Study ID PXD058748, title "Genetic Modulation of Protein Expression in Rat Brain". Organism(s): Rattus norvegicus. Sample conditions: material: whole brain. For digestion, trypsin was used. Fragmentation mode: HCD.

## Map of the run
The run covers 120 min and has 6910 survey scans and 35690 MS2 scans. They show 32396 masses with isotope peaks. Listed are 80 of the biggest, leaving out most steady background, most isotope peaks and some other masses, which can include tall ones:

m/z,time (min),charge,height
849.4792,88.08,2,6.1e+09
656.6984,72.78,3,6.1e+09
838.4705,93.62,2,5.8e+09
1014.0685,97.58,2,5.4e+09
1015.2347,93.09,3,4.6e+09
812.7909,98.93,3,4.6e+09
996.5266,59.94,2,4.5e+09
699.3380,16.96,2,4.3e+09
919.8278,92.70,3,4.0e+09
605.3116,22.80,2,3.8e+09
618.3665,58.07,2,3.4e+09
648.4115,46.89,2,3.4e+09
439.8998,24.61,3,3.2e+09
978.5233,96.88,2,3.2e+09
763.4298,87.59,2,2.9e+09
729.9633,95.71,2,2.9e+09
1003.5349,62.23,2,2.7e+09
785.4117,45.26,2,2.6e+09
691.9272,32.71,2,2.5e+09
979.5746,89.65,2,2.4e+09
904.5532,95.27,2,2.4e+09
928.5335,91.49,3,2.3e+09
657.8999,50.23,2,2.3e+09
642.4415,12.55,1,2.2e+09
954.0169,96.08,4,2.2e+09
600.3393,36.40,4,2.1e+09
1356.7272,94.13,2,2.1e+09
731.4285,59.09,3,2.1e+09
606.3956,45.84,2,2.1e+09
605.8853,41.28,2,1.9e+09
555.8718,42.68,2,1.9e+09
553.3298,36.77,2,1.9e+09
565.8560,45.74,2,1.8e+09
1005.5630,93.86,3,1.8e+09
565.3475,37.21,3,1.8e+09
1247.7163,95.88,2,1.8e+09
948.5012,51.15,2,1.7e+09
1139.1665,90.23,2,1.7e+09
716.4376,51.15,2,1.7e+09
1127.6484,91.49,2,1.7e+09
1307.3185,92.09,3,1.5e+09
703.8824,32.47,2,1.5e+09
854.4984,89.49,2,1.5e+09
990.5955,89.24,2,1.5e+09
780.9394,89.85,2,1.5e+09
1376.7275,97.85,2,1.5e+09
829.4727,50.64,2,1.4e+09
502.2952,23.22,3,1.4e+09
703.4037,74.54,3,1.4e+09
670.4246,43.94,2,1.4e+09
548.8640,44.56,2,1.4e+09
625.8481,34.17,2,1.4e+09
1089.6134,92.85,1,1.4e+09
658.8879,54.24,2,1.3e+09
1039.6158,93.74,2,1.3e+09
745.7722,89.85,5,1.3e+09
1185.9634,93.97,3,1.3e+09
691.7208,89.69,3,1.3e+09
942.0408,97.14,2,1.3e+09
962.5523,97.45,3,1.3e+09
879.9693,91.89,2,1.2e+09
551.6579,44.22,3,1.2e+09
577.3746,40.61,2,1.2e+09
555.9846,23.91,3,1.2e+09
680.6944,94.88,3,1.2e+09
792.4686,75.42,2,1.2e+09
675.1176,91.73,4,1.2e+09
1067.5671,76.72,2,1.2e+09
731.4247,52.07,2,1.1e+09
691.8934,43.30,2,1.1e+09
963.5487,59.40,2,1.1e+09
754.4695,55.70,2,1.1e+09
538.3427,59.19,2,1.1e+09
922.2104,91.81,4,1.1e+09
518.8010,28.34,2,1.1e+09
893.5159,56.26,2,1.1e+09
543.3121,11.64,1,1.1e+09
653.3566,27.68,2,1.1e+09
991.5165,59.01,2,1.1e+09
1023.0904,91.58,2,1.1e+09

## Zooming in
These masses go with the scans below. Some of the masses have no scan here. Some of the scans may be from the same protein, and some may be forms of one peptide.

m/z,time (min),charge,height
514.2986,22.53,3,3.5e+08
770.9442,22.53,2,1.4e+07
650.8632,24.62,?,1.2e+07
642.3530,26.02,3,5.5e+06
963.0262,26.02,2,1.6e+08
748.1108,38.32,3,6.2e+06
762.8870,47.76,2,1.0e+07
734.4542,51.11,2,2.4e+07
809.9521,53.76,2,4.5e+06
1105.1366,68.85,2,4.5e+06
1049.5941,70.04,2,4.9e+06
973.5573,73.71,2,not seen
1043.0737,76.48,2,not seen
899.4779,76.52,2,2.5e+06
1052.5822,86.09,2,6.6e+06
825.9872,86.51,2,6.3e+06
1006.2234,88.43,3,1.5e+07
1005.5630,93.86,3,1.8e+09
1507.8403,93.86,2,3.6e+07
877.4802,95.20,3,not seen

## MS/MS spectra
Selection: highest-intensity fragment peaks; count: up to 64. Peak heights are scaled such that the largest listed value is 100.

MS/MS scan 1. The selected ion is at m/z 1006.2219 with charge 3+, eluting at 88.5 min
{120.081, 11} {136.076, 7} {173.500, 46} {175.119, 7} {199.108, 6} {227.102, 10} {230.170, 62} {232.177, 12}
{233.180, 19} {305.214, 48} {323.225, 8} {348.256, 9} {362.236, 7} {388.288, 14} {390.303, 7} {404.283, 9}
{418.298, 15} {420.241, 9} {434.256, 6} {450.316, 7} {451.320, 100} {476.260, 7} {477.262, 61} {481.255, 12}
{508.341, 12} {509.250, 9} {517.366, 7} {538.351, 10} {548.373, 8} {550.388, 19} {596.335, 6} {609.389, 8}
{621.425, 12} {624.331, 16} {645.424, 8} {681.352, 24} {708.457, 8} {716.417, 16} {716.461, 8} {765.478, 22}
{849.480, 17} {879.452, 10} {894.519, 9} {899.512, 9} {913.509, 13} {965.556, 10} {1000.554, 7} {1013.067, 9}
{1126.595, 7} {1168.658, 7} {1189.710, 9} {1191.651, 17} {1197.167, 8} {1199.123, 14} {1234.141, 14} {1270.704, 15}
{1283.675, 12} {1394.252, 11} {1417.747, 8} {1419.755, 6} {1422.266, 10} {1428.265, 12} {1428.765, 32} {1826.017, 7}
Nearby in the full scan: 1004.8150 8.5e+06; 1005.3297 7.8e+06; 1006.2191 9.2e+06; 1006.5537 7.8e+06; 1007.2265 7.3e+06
Fragment ions: 451.320 y1; 550.388 y2; 621.425 y3; 708.457 y4; 765.478 y5; 894.519 y6; 965.556 y7; 1191.651 y9; 596.335 y9^2+; 1417.747 y11; 1013.067 y17^2+; 1168.658 y20^2+; 1197.167 y21^2+; 1270.704 y22^2+; 362.236 b1; 477.262 b2; 624.331 b3; 681.352 b4; 879.452 b6; 716.417 b11^2+; 1826.017 b15; 913.509 b15^2+; 1126.595 b19^2+; 1234.141 b22^2+; 1283.675 b23^2+; 1000.554 p-NH3^3+; 199.108 int PT; 227.102 int PE; 120.081 imm. F; 305.214 intact tag
Proposed sequence: [TMTpro]-GDFGPTLGLLRPAPEPEAEGSAVK[TMTpro]
Estimated probability: 99%
Protein: Myocyte-specific enhancer factor 2D (Mef2d, O89038)

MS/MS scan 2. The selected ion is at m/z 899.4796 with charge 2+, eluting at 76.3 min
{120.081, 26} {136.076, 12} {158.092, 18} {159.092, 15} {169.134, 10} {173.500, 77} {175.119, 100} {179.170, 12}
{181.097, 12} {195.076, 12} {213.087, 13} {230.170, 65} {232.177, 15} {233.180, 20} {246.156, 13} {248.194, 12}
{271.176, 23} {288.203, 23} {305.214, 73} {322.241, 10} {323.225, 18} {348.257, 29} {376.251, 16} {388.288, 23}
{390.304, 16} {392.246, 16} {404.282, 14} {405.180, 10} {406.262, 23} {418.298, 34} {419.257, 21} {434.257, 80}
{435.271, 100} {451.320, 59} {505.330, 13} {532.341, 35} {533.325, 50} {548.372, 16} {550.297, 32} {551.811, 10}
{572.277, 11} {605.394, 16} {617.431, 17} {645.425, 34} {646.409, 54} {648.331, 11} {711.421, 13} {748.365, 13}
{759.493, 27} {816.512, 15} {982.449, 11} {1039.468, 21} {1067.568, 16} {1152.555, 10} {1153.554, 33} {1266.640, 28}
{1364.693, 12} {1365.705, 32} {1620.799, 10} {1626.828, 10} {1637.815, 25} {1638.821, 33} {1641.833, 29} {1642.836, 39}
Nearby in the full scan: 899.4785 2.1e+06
Fragment ions: 175.119 y1; 288.203 y2; 435.271 y3; 550.297 y4; 982.449 y8; 1039.468 y9; 1152.555 y10; 1364.693 y12; 434.257 b1; 533.325 b2; 646.409 b3; 759.493 b4; 816.512 b5; 158.092 y1-NH3; 271.176 y2-NH3; 406.262 a1; 505.330 a2; 120.081 imm. F; 305.214 intact tag
Proposed sequence: [TMTpro]-EVILGSSEEDFIR
Estimated probability: 99%
Protein: 1-phosphatidylinositol 3-phosphate 5-kinase (Pikfyve, A0A8I5YBG1)

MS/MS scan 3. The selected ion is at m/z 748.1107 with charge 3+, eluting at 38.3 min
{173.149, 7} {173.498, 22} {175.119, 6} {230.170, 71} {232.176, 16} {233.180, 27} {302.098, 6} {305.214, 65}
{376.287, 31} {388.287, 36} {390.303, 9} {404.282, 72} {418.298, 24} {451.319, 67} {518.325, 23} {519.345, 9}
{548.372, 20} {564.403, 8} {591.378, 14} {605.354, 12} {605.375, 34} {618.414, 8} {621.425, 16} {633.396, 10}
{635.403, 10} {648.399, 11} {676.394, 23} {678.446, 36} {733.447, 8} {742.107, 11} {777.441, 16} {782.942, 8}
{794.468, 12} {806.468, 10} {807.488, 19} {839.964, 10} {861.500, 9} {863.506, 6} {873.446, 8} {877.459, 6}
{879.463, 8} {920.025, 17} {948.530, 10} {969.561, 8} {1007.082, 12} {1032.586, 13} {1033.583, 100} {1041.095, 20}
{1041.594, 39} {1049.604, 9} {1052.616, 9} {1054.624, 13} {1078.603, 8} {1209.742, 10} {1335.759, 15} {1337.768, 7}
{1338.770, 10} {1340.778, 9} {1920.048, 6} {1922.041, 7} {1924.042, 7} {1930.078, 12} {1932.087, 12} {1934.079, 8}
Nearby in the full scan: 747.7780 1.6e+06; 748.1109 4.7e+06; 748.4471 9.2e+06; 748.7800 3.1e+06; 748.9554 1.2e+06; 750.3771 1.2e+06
Fragment ions: 451.319 y1; 564.403 y2; 621.425 y3; 678.446 y4; 807.488 y5; 1033.583 y7; 733.447 y8^2+; 920.025 y12^2+; 404.282 b1; 518.325 b2; 605.354 b3; 676.394 b4; 777.441 b5; 1209.742 b6; 605.375 b6^2+; 782.942 b9^2+; 839.964 b11^2+; 376.287 a1; 648.399 a4; 742.107 p-H2O^3+; 305.214 intact tag
Proposed sequence: [TMTpro]-VNSATK[TMTpro]PEEGGLK[TMTpro]
Estimated probability: 99%
Protein: DDB1 and CUL4 associated factor 1 (Dcaf1, A0ABK0LL35)

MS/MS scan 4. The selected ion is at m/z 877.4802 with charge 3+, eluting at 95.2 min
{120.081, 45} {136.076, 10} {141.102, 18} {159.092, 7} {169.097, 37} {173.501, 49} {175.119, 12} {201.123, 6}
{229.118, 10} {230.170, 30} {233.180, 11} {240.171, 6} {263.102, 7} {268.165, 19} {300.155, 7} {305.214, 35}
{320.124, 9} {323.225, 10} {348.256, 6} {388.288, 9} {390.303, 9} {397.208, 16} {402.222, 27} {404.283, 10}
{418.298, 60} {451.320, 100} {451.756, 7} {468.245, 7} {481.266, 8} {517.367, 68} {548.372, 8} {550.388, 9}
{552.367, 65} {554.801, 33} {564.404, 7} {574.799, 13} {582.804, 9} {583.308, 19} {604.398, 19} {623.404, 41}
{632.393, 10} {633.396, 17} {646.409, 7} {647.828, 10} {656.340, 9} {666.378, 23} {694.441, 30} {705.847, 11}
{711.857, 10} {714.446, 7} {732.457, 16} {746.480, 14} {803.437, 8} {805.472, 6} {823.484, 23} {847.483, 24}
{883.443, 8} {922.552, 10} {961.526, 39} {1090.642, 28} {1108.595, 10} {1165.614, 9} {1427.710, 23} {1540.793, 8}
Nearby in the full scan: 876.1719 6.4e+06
Fragment ions: 451.320 y1; 552.367 y2; 623.404 y3; 694.441 y4; 823.484 y5; 922.552 y6; 1090.642 y8; 418.298 b1; 517.367 b2; 604.398 b3; 732.457 b4; 847.483 b5; 961.526 b6; 1108.595 b7; 1165.614 b8; 1427.710 b10; 1540.793 b11; 805.472 y5-H2O; 714.446 b4-H2O; 390.303 a1; 141.102 int PA-CO; 169.097 int PA; 201.123 int DL-CO; 229.118 int DL; 263.102 int FD; 268.165 int PAV; 300.155 int AVE; 320.124 int GFD; 397.208 int DLPA; 468.245 int PAVEA; 120.081 imm. F; 305.214 intact tag
Proposed sequence: [TMTpro]-LVSQDNFGFDLPAVEAATK[TMTpro]
Estimated probability: 99%
Protein: Spectrin beta chain (Sptbn1, A6JQC5)

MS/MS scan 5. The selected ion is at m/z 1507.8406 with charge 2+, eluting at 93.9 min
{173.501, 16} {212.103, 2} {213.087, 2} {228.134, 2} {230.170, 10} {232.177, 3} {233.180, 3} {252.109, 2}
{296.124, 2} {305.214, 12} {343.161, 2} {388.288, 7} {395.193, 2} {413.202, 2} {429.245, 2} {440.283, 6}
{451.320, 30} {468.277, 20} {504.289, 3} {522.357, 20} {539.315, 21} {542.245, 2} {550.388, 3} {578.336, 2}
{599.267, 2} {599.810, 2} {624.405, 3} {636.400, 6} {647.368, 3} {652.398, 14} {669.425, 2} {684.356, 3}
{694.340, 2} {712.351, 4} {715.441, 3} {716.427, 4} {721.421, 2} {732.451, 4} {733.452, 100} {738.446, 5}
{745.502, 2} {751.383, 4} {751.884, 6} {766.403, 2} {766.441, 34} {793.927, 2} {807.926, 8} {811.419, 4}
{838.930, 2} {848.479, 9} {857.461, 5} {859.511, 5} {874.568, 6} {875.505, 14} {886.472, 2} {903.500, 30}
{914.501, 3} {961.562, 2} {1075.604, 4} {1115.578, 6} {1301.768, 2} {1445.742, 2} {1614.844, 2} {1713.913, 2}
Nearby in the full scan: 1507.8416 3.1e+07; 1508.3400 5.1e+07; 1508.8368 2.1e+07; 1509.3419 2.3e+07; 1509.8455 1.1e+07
Fragment ions: 451.320 y1; 522.357 y2; 636.400 y3; 733.452 y4; 848.479 y5; 961.562 y6; 1075.604 y7; 1301.768 y9; 468.277 b1; 539.315 b2; 652.398 b3; 766.441 b4; 903.500 b5; 1115.578 b7; 751.383 b11^2+; 1614.844 b12; 807.926 b12^2+; 1713.913 b13; 857.461 b13^2+; 715.441 y4-H2O; 716.427 y4-NH3; 886.472 b5-NH3; 440.283 a1; 624.405 a3; 738.446 a4; 875.505 a5; 212.103 int PN; 213.087 int PD; 228.134 int LN; 252.109 int NH; 343.161 int NID; 413.202 int PDTV; 542.245 int PDTVE; 599.267 int PDTVEG; 305.214 intact tag; 751.884 b11^2+ 13C
Proposed sequence: [TMTpro]-YALNHPDTVEGLVLINIDPNAK[TMTpro]
Estimated probability: 99%
Protein: Protein NDRG2 (Ndrg2, Q8VBU2)

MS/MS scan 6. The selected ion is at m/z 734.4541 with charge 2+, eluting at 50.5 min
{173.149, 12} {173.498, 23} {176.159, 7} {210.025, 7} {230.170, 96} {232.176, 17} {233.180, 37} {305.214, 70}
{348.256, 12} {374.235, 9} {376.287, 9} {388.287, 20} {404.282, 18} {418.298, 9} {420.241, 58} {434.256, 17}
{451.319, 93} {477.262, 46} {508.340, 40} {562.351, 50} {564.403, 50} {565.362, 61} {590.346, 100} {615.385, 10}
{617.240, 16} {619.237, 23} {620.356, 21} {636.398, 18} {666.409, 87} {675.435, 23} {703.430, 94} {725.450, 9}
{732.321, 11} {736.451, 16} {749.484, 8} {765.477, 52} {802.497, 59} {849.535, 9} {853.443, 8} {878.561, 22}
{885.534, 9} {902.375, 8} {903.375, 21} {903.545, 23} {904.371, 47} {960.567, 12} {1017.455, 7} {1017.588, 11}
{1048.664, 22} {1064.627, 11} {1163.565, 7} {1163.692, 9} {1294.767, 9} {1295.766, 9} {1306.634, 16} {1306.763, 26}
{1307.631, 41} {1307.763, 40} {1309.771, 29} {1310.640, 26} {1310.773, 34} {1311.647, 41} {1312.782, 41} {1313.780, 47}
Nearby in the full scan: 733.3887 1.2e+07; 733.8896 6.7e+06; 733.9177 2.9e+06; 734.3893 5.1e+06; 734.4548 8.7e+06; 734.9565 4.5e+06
Fragment ions: 451.319 y1; 508.340 y2; 565.362 y3; 666.409 y4; 765.477 y5; 878.561 y6; 1048.664 y8; 420.241 b1; 477.262 b2; 590.346 b3; 703.430 b4; 802.497 b5; 903.545 b6; 960.567 b7; 1017.588 b8; 374.235 y5-H2O^2+; 885.534 b6-H2O; 562.351 a3; 675.435 a4; 725.450 p-H2O^2+; 305.214 intact tag
Proposed sequence: [TMTpro]-DGLIVTGGK[TMTpro]
Estimated probability: 99%
Protein: Echinoderm microtubule-associated protein-like 5 (Eml5, Q6ED65)

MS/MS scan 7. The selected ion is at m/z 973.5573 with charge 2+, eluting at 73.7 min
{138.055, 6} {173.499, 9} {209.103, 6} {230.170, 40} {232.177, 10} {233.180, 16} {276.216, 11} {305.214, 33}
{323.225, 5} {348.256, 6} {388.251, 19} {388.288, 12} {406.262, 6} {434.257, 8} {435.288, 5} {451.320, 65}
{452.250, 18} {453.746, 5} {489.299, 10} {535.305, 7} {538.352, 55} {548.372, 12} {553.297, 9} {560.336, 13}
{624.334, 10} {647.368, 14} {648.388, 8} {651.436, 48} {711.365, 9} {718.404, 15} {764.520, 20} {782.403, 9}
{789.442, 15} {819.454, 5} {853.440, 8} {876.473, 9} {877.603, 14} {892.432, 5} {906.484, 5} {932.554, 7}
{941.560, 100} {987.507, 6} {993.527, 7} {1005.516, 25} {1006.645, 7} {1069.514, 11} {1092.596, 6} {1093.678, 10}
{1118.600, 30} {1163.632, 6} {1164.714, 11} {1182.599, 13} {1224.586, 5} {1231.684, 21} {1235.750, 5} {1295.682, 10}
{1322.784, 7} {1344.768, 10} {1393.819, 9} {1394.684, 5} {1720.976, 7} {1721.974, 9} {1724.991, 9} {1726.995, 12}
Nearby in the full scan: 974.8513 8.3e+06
Fragment ions: 451.320 y1; 538.352 y2; 651.436 y3; 764.520 y4; 877.603 y5; 1006.645 y6; 1093.678 y7; 1164.714 y8; 1235.750 y9; 1322.784 y10; 1393.819 y11; 452.250 b1; 553.297 b2; 624.334 b3; 711.365 b4; 782.403 b5; 853.440 b6; 1069.514 b8; 1182.599 b9; 1295.682 b10; 489.299 b2-CH4SO; 560.336 b3-CH4SO; 647.368 b4-CH4SO; 718.404 b5-CH4SO; 789.442 b6-CH4SO; 876.473 b7-CH4SO; 1005.516 b8-CH4SO; 1118.600 b9-CH4SO; 1231.684 b10-CH4SO; 1344.768 b11-CH4SO; 941.560 p-CH4SO^2+; 305.214 intact tag
Proposed sequence: [TMTpro]-M[Oxidation]TASAASELILSK[TMTpro]
Estimated probability: 99%
Protein: Calcium-dependent secretion activator 1 (Cadps, Q62717)

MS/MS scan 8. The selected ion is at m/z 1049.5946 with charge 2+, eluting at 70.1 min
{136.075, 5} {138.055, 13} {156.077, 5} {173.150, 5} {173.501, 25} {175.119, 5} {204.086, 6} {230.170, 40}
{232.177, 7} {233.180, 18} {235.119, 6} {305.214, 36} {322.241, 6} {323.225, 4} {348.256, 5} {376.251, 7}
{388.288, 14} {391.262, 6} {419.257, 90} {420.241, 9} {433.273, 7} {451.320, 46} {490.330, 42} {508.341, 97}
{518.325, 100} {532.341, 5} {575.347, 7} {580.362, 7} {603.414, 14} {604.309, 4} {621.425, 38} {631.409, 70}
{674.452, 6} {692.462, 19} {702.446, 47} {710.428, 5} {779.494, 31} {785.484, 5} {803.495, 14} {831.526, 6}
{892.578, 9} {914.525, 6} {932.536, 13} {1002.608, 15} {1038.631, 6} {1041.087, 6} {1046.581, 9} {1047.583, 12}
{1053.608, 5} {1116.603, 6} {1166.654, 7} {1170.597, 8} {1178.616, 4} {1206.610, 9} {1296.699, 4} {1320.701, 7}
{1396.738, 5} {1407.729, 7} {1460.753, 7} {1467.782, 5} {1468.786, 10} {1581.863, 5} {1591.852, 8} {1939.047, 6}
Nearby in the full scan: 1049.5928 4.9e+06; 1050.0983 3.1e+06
Fragment ions: 451.320 y1; 508.341 y2; 621.425 y3; 692.462 y4; 779.494 y5; 892.578 y6; 1166.654 y8; 1396.738 y10; 1467.782 y11; 419.257 b1; 518.325 b2; 631.409 b3; 702.446 b4; 803.495 b5; 932.536 b6; 1046.581 b7; 1206.610 b8; 674.452 y4-H2O; 785.484 b5-H2O; 914.525 b6-H2O; 391.262 a1; 490.330 a2; 603.414 a3; 1178.616 a8; 1041.087 p-NH3^2+; 305.214 intact tag; 1047.583 b7 13C
Proposed sequence: [TMTpro]-NVIATENC[Carbamidomethyl]ISAIGK[TMTpro]
Estimated probability: 99%
Protein: Ran-binding protein 6 (Ranbp6, D4A634)

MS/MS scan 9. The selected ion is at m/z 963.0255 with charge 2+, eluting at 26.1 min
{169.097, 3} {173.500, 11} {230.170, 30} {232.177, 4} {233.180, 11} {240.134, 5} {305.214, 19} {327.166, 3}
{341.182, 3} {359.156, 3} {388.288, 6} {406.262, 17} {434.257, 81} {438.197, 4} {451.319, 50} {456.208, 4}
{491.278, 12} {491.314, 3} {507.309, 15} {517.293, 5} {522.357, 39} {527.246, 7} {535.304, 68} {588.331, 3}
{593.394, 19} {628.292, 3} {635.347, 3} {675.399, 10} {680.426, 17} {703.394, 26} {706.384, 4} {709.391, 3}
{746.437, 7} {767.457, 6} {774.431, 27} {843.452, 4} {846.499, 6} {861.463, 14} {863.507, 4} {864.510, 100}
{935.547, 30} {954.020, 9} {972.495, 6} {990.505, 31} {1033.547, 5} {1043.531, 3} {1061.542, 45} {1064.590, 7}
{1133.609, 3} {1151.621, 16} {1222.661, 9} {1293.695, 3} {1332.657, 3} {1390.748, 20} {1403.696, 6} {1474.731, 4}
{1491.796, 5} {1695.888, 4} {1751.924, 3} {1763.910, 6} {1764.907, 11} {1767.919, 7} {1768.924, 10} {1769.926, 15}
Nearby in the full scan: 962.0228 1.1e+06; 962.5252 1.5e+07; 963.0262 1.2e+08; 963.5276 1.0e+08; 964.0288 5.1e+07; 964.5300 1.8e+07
Fragment ions: 451.319 y1; 522.357 y2; 593.394 y3; 680.426 y4; 767.457 y5; 864.510 y6; 935.547 y7; 1064.590 y8; 1151.621 y9; 1222.661 y10; 1293.695 y11; 1390.748 y12; 1491.796 y13; 434.257 b1; 535.304 b2; 703.394 b4; 774.431 b5; 861.463 b6; 990.505 b7; 1061.542 b8; 1332.657 b11; 1403.696 b12; 1474.731 b13; 846.499 y6-H2O; 1133.609 y9-H2O; 517.293 b2-H2O; 843.452 b6-H2O; 972.495 b7-H2O; 1043.531 b8-H2O; 406.262 a1; 507.309 a2; 675.399 a4; 746.437 a5; 1033.547 a8; 954.020 p-H2O^2+; 169.097 int PA; 240.134 int PAA; 327.166 int PAAS; 341.182 int TPAA; 359.156 int AASE; 456.208 int PAASE; 527.246 int PAASEA; 305.214 intact tag
Proposed sequence: [TMTpro]-ETPAASEAPSSAAK[TMTpro]
Estimated probability: 99%
Protein: Brain acid soluble protein 1 (Basp1, Q05175)

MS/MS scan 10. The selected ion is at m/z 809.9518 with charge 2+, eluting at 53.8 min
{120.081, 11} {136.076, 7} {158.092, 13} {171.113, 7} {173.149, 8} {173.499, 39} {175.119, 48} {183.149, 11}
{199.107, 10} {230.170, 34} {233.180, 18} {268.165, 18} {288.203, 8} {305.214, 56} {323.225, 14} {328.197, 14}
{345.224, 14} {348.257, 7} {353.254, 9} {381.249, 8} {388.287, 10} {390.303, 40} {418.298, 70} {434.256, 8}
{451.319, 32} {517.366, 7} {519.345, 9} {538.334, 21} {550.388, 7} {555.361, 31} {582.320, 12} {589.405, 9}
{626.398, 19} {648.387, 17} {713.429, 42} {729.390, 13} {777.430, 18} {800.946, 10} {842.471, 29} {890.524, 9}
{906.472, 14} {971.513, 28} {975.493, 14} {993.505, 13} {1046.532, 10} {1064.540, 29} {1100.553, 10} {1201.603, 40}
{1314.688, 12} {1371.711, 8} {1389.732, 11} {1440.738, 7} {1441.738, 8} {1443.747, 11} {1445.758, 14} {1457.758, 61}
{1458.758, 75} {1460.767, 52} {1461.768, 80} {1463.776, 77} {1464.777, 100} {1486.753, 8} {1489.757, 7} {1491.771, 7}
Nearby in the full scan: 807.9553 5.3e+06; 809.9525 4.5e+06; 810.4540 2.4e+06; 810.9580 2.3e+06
Fragment ions: 175.119 y1; 288.203 y2; 345.224 y3; 555.361 y5; 626.398 y6; 713.429 y7; 842.471 y8; 971.513 y9; 1100.553 y10; 1201.603 y11; 418.298 b1; 519.345 b2; 648.387 b3; 777.430 b4; 906.472 b5; 993.505 b6; 1064.540 b7; 158.092 y1-NH3; 328.197 y3-NH3; 538.334 y5-NH3; 975.493 b6-H2O; 1046.532 b7-H2O; 390.303 a1; 800.946 p-H2O^2+; 268.165 int PIG; 381.249 int PIGI; 305.214 intact tag
Proposed sequence: [TMTpro]-LTEEESAPIGIR
Estimated probability: 99%
Protein: Immunoglobulin superfamily member 3 (Igsf3, A0A8I6AJX2)

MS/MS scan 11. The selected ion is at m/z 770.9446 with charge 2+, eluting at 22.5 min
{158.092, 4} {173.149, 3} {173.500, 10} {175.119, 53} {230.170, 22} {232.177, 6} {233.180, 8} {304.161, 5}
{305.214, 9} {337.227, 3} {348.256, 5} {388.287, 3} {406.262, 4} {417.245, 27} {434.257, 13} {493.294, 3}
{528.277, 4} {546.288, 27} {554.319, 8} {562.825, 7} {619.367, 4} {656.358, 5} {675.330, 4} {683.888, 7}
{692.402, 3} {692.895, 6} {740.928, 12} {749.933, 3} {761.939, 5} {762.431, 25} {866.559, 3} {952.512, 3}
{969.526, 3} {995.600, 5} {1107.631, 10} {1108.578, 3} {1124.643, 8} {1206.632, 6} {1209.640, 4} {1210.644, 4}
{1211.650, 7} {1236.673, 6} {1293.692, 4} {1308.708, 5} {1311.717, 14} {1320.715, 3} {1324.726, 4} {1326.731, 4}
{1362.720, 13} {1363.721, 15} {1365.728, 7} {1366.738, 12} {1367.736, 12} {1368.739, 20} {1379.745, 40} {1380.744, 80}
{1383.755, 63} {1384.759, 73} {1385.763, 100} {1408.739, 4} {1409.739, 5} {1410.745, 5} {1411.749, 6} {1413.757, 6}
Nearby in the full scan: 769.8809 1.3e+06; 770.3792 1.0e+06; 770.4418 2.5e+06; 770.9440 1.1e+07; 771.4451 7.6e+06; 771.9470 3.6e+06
Fragment ions: 175.119 y1; 304.161 y2; 417.245 y3; 546.288 y4; 675.330 y5; 1107.631 y6; 554.319 y6^2+; 434.257 b1; 866.559 b2; 995.600 b3; 1124.643 b4; 562.825 b4^2+; 619.367 b5^2+; 683.888 b6^2+; 158.092 y1-NH3; 528.277 y4-H2O; 406.262 a1; 761.939 p-H2O^2+; 762.431 p-NH3^2+; 305.214 intact tag
Proposed sequence: [TMTpro]-EK[TMTpro]EELER
Estimated probability: 98%
Protein: Calcium-dependent secretion activator 1 (Cadps, Q62717)

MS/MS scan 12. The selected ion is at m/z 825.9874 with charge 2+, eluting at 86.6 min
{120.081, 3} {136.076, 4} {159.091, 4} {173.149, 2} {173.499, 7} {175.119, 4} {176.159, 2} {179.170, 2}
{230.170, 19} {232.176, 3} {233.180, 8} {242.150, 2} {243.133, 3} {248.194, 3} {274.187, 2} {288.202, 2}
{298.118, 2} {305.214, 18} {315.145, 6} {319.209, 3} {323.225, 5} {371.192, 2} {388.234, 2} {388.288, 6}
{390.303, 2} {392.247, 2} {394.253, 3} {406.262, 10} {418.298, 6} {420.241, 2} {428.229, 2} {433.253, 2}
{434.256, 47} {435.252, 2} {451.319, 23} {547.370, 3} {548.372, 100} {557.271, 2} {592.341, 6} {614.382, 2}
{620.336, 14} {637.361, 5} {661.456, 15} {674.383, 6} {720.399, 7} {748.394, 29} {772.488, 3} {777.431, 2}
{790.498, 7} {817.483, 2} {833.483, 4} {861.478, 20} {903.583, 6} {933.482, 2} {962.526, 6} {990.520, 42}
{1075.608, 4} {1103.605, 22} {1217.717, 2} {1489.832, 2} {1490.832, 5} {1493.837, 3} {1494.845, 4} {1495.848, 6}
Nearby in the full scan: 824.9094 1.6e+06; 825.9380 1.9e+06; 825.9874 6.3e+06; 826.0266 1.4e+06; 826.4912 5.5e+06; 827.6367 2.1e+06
Fragment ions: 451.319 y1; 548.372 y2; 661.456 y3; 790.498 y4; 903.583 y5; 1217.717 y7; 434.256 b1; 620.336 b2; 748.394 b3; 861.478 b4; 990.520 b5; 1103.605 b6; 772.488 y4-H2O; 406.262 a1; 592.341 a2; 720.399 a3; 833.483 a4; 962.526 a5; 1075.608 a6; 817.483 p-NH3^2+; 242.150 int QL; 243.133 int LE; 315.145 int WQ; 371.192 int QLE; 428.229 int WQL; 557.271 int WQLE; 159.091 imm. W; 305.214 intact tag
Proposed sequence: [TMTpro]-EWQLELPK[TMTpro]
Estimated probability: 99%
Protein: Transient receptor potential cation channel subfamily M member 3 (Trpm3, A0A8I6ALW5)

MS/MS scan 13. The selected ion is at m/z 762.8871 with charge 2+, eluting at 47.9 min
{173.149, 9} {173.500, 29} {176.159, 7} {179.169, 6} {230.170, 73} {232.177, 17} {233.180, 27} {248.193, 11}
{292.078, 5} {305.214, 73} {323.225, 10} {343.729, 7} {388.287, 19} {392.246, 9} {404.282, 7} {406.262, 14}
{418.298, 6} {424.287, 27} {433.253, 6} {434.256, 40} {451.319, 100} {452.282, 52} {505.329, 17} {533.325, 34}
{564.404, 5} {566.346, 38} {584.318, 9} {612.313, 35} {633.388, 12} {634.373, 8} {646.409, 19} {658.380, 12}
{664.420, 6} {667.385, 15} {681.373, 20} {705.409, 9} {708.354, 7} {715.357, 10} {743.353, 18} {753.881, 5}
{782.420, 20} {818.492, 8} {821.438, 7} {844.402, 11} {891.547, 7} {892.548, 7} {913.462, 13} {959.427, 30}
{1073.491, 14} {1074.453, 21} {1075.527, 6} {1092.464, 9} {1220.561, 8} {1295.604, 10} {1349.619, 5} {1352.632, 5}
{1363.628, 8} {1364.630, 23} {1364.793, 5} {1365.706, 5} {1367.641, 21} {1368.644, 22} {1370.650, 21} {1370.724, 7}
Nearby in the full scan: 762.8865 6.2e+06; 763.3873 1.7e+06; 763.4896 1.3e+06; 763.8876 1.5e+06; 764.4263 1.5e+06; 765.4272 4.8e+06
Fragment ions: 451.319 y1; 566.346 y2; 913.462 y5; 1073.491 y6; 452.282 b1; 612.313 b2; 959.427 b5; 1074.453 b6; 424.287 a1; 584.318 a2; 753.881 p-H2O^2+; 305.214 intact tag
Proposed sequence: [TMTpro]-FC[Carbamidomethyl]EAM[Oxidation]DK[TMTpro]
Estimated probability: 30%
Protein: 1-phosphatidylinositol 3-phosphate 5-kinase (Pikfyve, A0A8I5YBG1), if the peptide is right

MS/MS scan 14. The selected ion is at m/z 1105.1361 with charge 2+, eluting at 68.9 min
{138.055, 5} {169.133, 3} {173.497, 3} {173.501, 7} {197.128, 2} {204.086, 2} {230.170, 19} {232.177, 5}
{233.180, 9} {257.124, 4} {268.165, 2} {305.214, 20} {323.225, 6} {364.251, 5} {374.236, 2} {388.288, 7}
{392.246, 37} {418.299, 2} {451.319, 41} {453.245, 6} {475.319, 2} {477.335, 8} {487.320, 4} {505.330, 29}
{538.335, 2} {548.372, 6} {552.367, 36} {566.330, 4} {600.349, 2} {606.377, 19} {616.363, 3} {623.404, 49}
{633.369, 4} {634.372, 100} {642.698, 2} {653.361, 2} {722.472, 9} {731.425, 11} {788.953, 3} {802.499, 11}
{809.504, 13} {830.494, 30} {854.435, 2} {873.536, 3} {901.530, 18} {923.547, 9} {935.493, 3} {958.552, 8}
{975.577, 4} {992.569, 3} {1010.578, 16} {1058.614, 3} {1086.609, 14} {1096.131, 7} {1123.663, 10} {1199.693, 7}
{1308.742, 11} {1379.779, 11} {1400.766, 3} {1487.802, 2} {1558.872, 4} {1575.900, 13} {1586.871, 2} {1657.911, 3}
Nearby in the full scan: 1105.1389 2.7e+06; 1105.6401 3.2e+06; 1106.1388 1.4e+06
Fragment ions: 451.319 y1; 552.367 y2; 623.404 y3; 722.472 y4; 809.504 y5; 923.547 y6; 1010.578 y7; 1123.663 y8; 1308.742 y10; 1379.779 y11; 1575.900 y13; 392.246 b1; 505.330 b2; 634.372 b3; 731.425 b4; 830.494 b5; 901.530 b6; 958.552 b7; 1086.609 b8; 1199.693 b9; 1400.766 b11; 1487.802 b12; 1586.871 b13; 1657.911 b14; 992.569 y7-H2O; 1558.872 y13-NH3; 487.320 b2-H2O; 616.363 b3-H2O; 364.251 a1; 477.335 a2; 606.377 a3; 802.499 a5; 873.536 a6; 1058.614 a8; 1096.131 p-H2O^2+; 169.133 int PV-CO; 197.128 int PV; 257.124 int AGQ; 268.165 int PVA; 453.245 int PVAGQ; 566.330 int PVAGQL; 305.214 intact tag
Proposed sequence: [TMTpro]-SLEPVAGQLSNSVATK[TMTpro]
Estimated probability: 99%
Protein: Enhancer of mRNA-decapping protein 4 (Edc4, Q3ZAV8)

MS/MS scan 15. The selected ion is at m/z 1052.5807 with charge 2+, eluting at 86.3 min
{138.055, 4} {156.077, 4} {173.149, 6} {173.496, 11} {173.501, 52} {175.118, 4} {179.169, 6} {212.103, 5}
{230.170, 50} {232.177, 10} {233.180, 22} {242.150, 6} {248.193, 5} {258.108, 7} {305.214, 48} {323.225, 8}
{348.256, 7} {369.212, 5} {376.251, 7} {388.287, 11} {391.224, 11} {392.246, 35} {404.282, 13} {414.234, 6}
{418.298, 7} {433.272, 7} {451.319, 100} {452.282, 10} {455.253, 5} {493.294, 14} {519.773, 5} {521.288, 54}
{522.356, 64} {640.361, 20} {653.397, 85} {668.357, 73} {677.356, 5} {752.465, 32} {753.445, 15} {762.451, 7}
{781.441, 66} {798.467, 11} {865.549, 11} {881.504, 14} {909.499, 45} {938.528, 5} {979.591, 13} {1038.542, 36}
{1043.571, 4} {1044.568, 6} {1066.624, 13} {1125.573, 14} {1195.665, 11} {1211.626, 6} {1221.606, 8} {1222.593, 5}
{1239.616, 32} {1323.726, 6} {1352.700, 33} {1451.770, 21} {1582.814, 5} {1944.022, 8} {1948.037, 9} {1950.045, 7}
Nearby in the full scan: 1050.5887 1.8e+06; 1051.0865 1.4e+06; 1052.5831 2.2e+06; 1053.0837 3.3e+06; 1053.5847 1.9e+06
Fragment ions: 451.319 y1; 522.356 y2; 653.397 y3; 752.465 y4; 865.549 y5; 979.591 y6; 1066.624 y7; 1195.665 y8; 1323.726 y9; 392.246 b1; 521.288 b2; 668.357 b3; 781.441 b4; 909.499 b5; 1038.542 b6; 1125.573 b7; 1239.616 b8; 1352.700 b9; 1451.770 b10; 1582.814 b11; 1221.606 b8-H2O; 1222.593 b8-NH3; 493.294 a2; 640.361 a3; 753.445 a4; 881.504 a5; 1211.626 a8; 1043.571 p-H2O^2+; 242.150 int LQ; 258.108 int QE; 414.234 int SNLV; 305.214 intact tag
Proposed sequence: [TMTpro]-SEFLQESNLVMAK[TMTpro]
Estimated probability: 99%
Protein: Tetratricopeptide repeat protein 7B (Ttc7b, A0A8I6A7F1)

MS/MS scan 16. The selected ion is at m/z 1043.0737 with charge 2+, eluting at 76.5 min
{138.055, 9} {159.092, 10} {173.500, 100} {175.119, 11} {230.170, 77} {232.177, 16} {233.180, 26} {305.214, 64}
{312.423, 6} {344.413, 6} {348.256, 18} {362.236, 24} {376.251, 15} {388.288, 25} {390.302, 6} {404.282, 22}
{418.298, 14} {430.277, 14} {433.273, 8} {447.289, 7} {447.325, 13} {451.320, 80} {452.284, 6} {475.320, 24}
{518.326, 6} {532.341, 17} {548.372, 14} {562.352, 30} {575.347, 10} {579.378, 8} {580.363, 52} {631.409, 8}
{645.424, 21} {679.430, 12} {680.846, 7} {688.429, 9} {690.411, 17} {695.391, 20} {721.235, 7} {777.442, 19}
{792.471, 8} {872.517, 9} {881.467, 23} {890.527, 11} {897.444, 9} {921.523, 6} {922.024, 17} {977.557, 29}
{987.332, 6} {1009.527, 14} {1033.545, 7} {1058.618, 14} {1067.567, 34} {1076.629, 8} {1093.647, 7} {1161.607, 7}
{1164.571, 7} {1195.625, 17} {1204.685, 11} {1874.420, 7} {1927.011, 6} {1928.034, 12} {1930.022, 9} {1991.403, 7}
Fragment ions: 451.320 y1; 580.363 y2; 695.391 y3; 881.467 y4; 1009.527 y5; 1195.625 y7; 362.236 b1; 475.320 b2; 562.352 b3; 690.411 b4; 777.442 b5; 890.527 b6; 977.557 b7; 1076.629 b8; 1204.685 b9; 872.517 b6-H2O; 1058.618 b8-H2O; 447.325 a2; 159.092 imm. W; 305.214 intact tag
Proposed sequence: [TMTpro]-GLSQSLSVQWDEK[TMTpro]
Estimated probability: 99%
Protein: Zinc-alpha-2-glycoprotein (Azgp1, Q63678)

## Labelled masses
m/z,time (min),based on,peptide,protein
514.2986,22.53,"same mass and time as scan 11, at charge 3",[TMTpro]-EK[TMTpro]EELER,Cadps
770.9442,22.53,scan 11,[TMTpro]-EK[TMTpro]EELER,Cadps
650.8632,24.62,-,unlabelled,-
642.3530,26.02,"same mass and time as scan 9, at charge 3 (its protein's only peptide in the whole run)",[TMTpro]-ETPAASEAPSSAAK[TMTpro],Basp1 (rests on one peptide)
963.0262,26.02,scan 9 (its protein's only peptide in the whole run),[TMTpro]-ETPAASEAPSSAAK[TMTpro],Basp1 (rests on one peptide)
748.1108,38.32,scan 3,[TMTpro]-VNSATK[TMTpro]PEEGGLK[TMTpro],Dcaf1
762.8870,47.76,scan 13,[TMTpro]-FC[Carbamidomethyl]EAM[Oxidation]DK[TMTpro] (only a guess),"Pikfyve, if the peptide is right"
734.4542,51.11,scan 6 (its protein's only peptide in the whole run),[TMTpro]-DGLIVTGGK[TMTpro],Eml5 (rests on one peptide)
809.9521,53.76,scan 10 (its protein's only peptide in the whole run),[TMTpro]-LTEEESAPIGIR,Igsf3 (rests on one peptide)
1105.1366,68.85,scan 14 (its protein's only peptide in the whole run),[TMTpro]-SLEPVAGQLSNSVATK[TMTpro],Edc4 (rests on one peptide)
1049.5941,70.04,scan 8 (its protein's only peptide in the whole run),[TMTpro]-NVIATENC[Carbamidomethyl]ISAIGK[TMTpro],Ranbp6 (rests on one peptide)
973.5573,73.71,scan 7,[TMTpro]-M[Oxidation]TASAASELILSK[TMTpro],Cadps
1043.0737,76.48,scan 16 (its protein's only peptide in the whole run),[TMTpro]-GLSQSLSVQWDEK[TMTpro],Azgp1 (rests on one peptide)
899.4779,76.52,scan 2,[TMTpro]-EVILGSSEEDFIR,Pikfyve
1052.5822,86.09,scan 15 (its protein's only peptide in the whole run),[TMTpro]-SEFLQESNLVMAK[TMTpro],Ttc7b (rests on one peptide)
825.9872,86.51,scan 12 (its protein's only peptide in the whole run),[TMTpro]-EWQLELPK[TMTpro],Trpm3 (rests on one peptide)
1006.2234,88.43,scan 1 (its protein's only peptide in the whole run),[TMTpro]-GDFGPTLGLLRPAPEPEAEGSAVK[TMTpro],Mef2d (rests on one peptide)
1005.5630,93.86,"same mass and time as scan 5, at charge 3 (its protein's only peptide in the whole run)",[TMTpro]-YALNHPDTVEGLVLINIDPNAK[TMTpro],Ndrg2 (rests on one peptide)
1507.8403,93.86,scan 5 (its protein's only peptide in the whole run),[TMTpro]-YALNHPDTVEGLVLINIDPNAK[TMTpro],Ndrg2 (rests on one peptide)
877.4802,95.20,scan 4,[TMTpro]-LVSQDNFGFDLPAVEAATK[TMTpro],Sptbn1

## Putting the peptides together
- Scans 7 and 11: 2 peptides of Calcium-dependent secretion activator 1 (Cadps, Q62717). These scans cover residues 99-105 and 256-268 of its 1289 residues.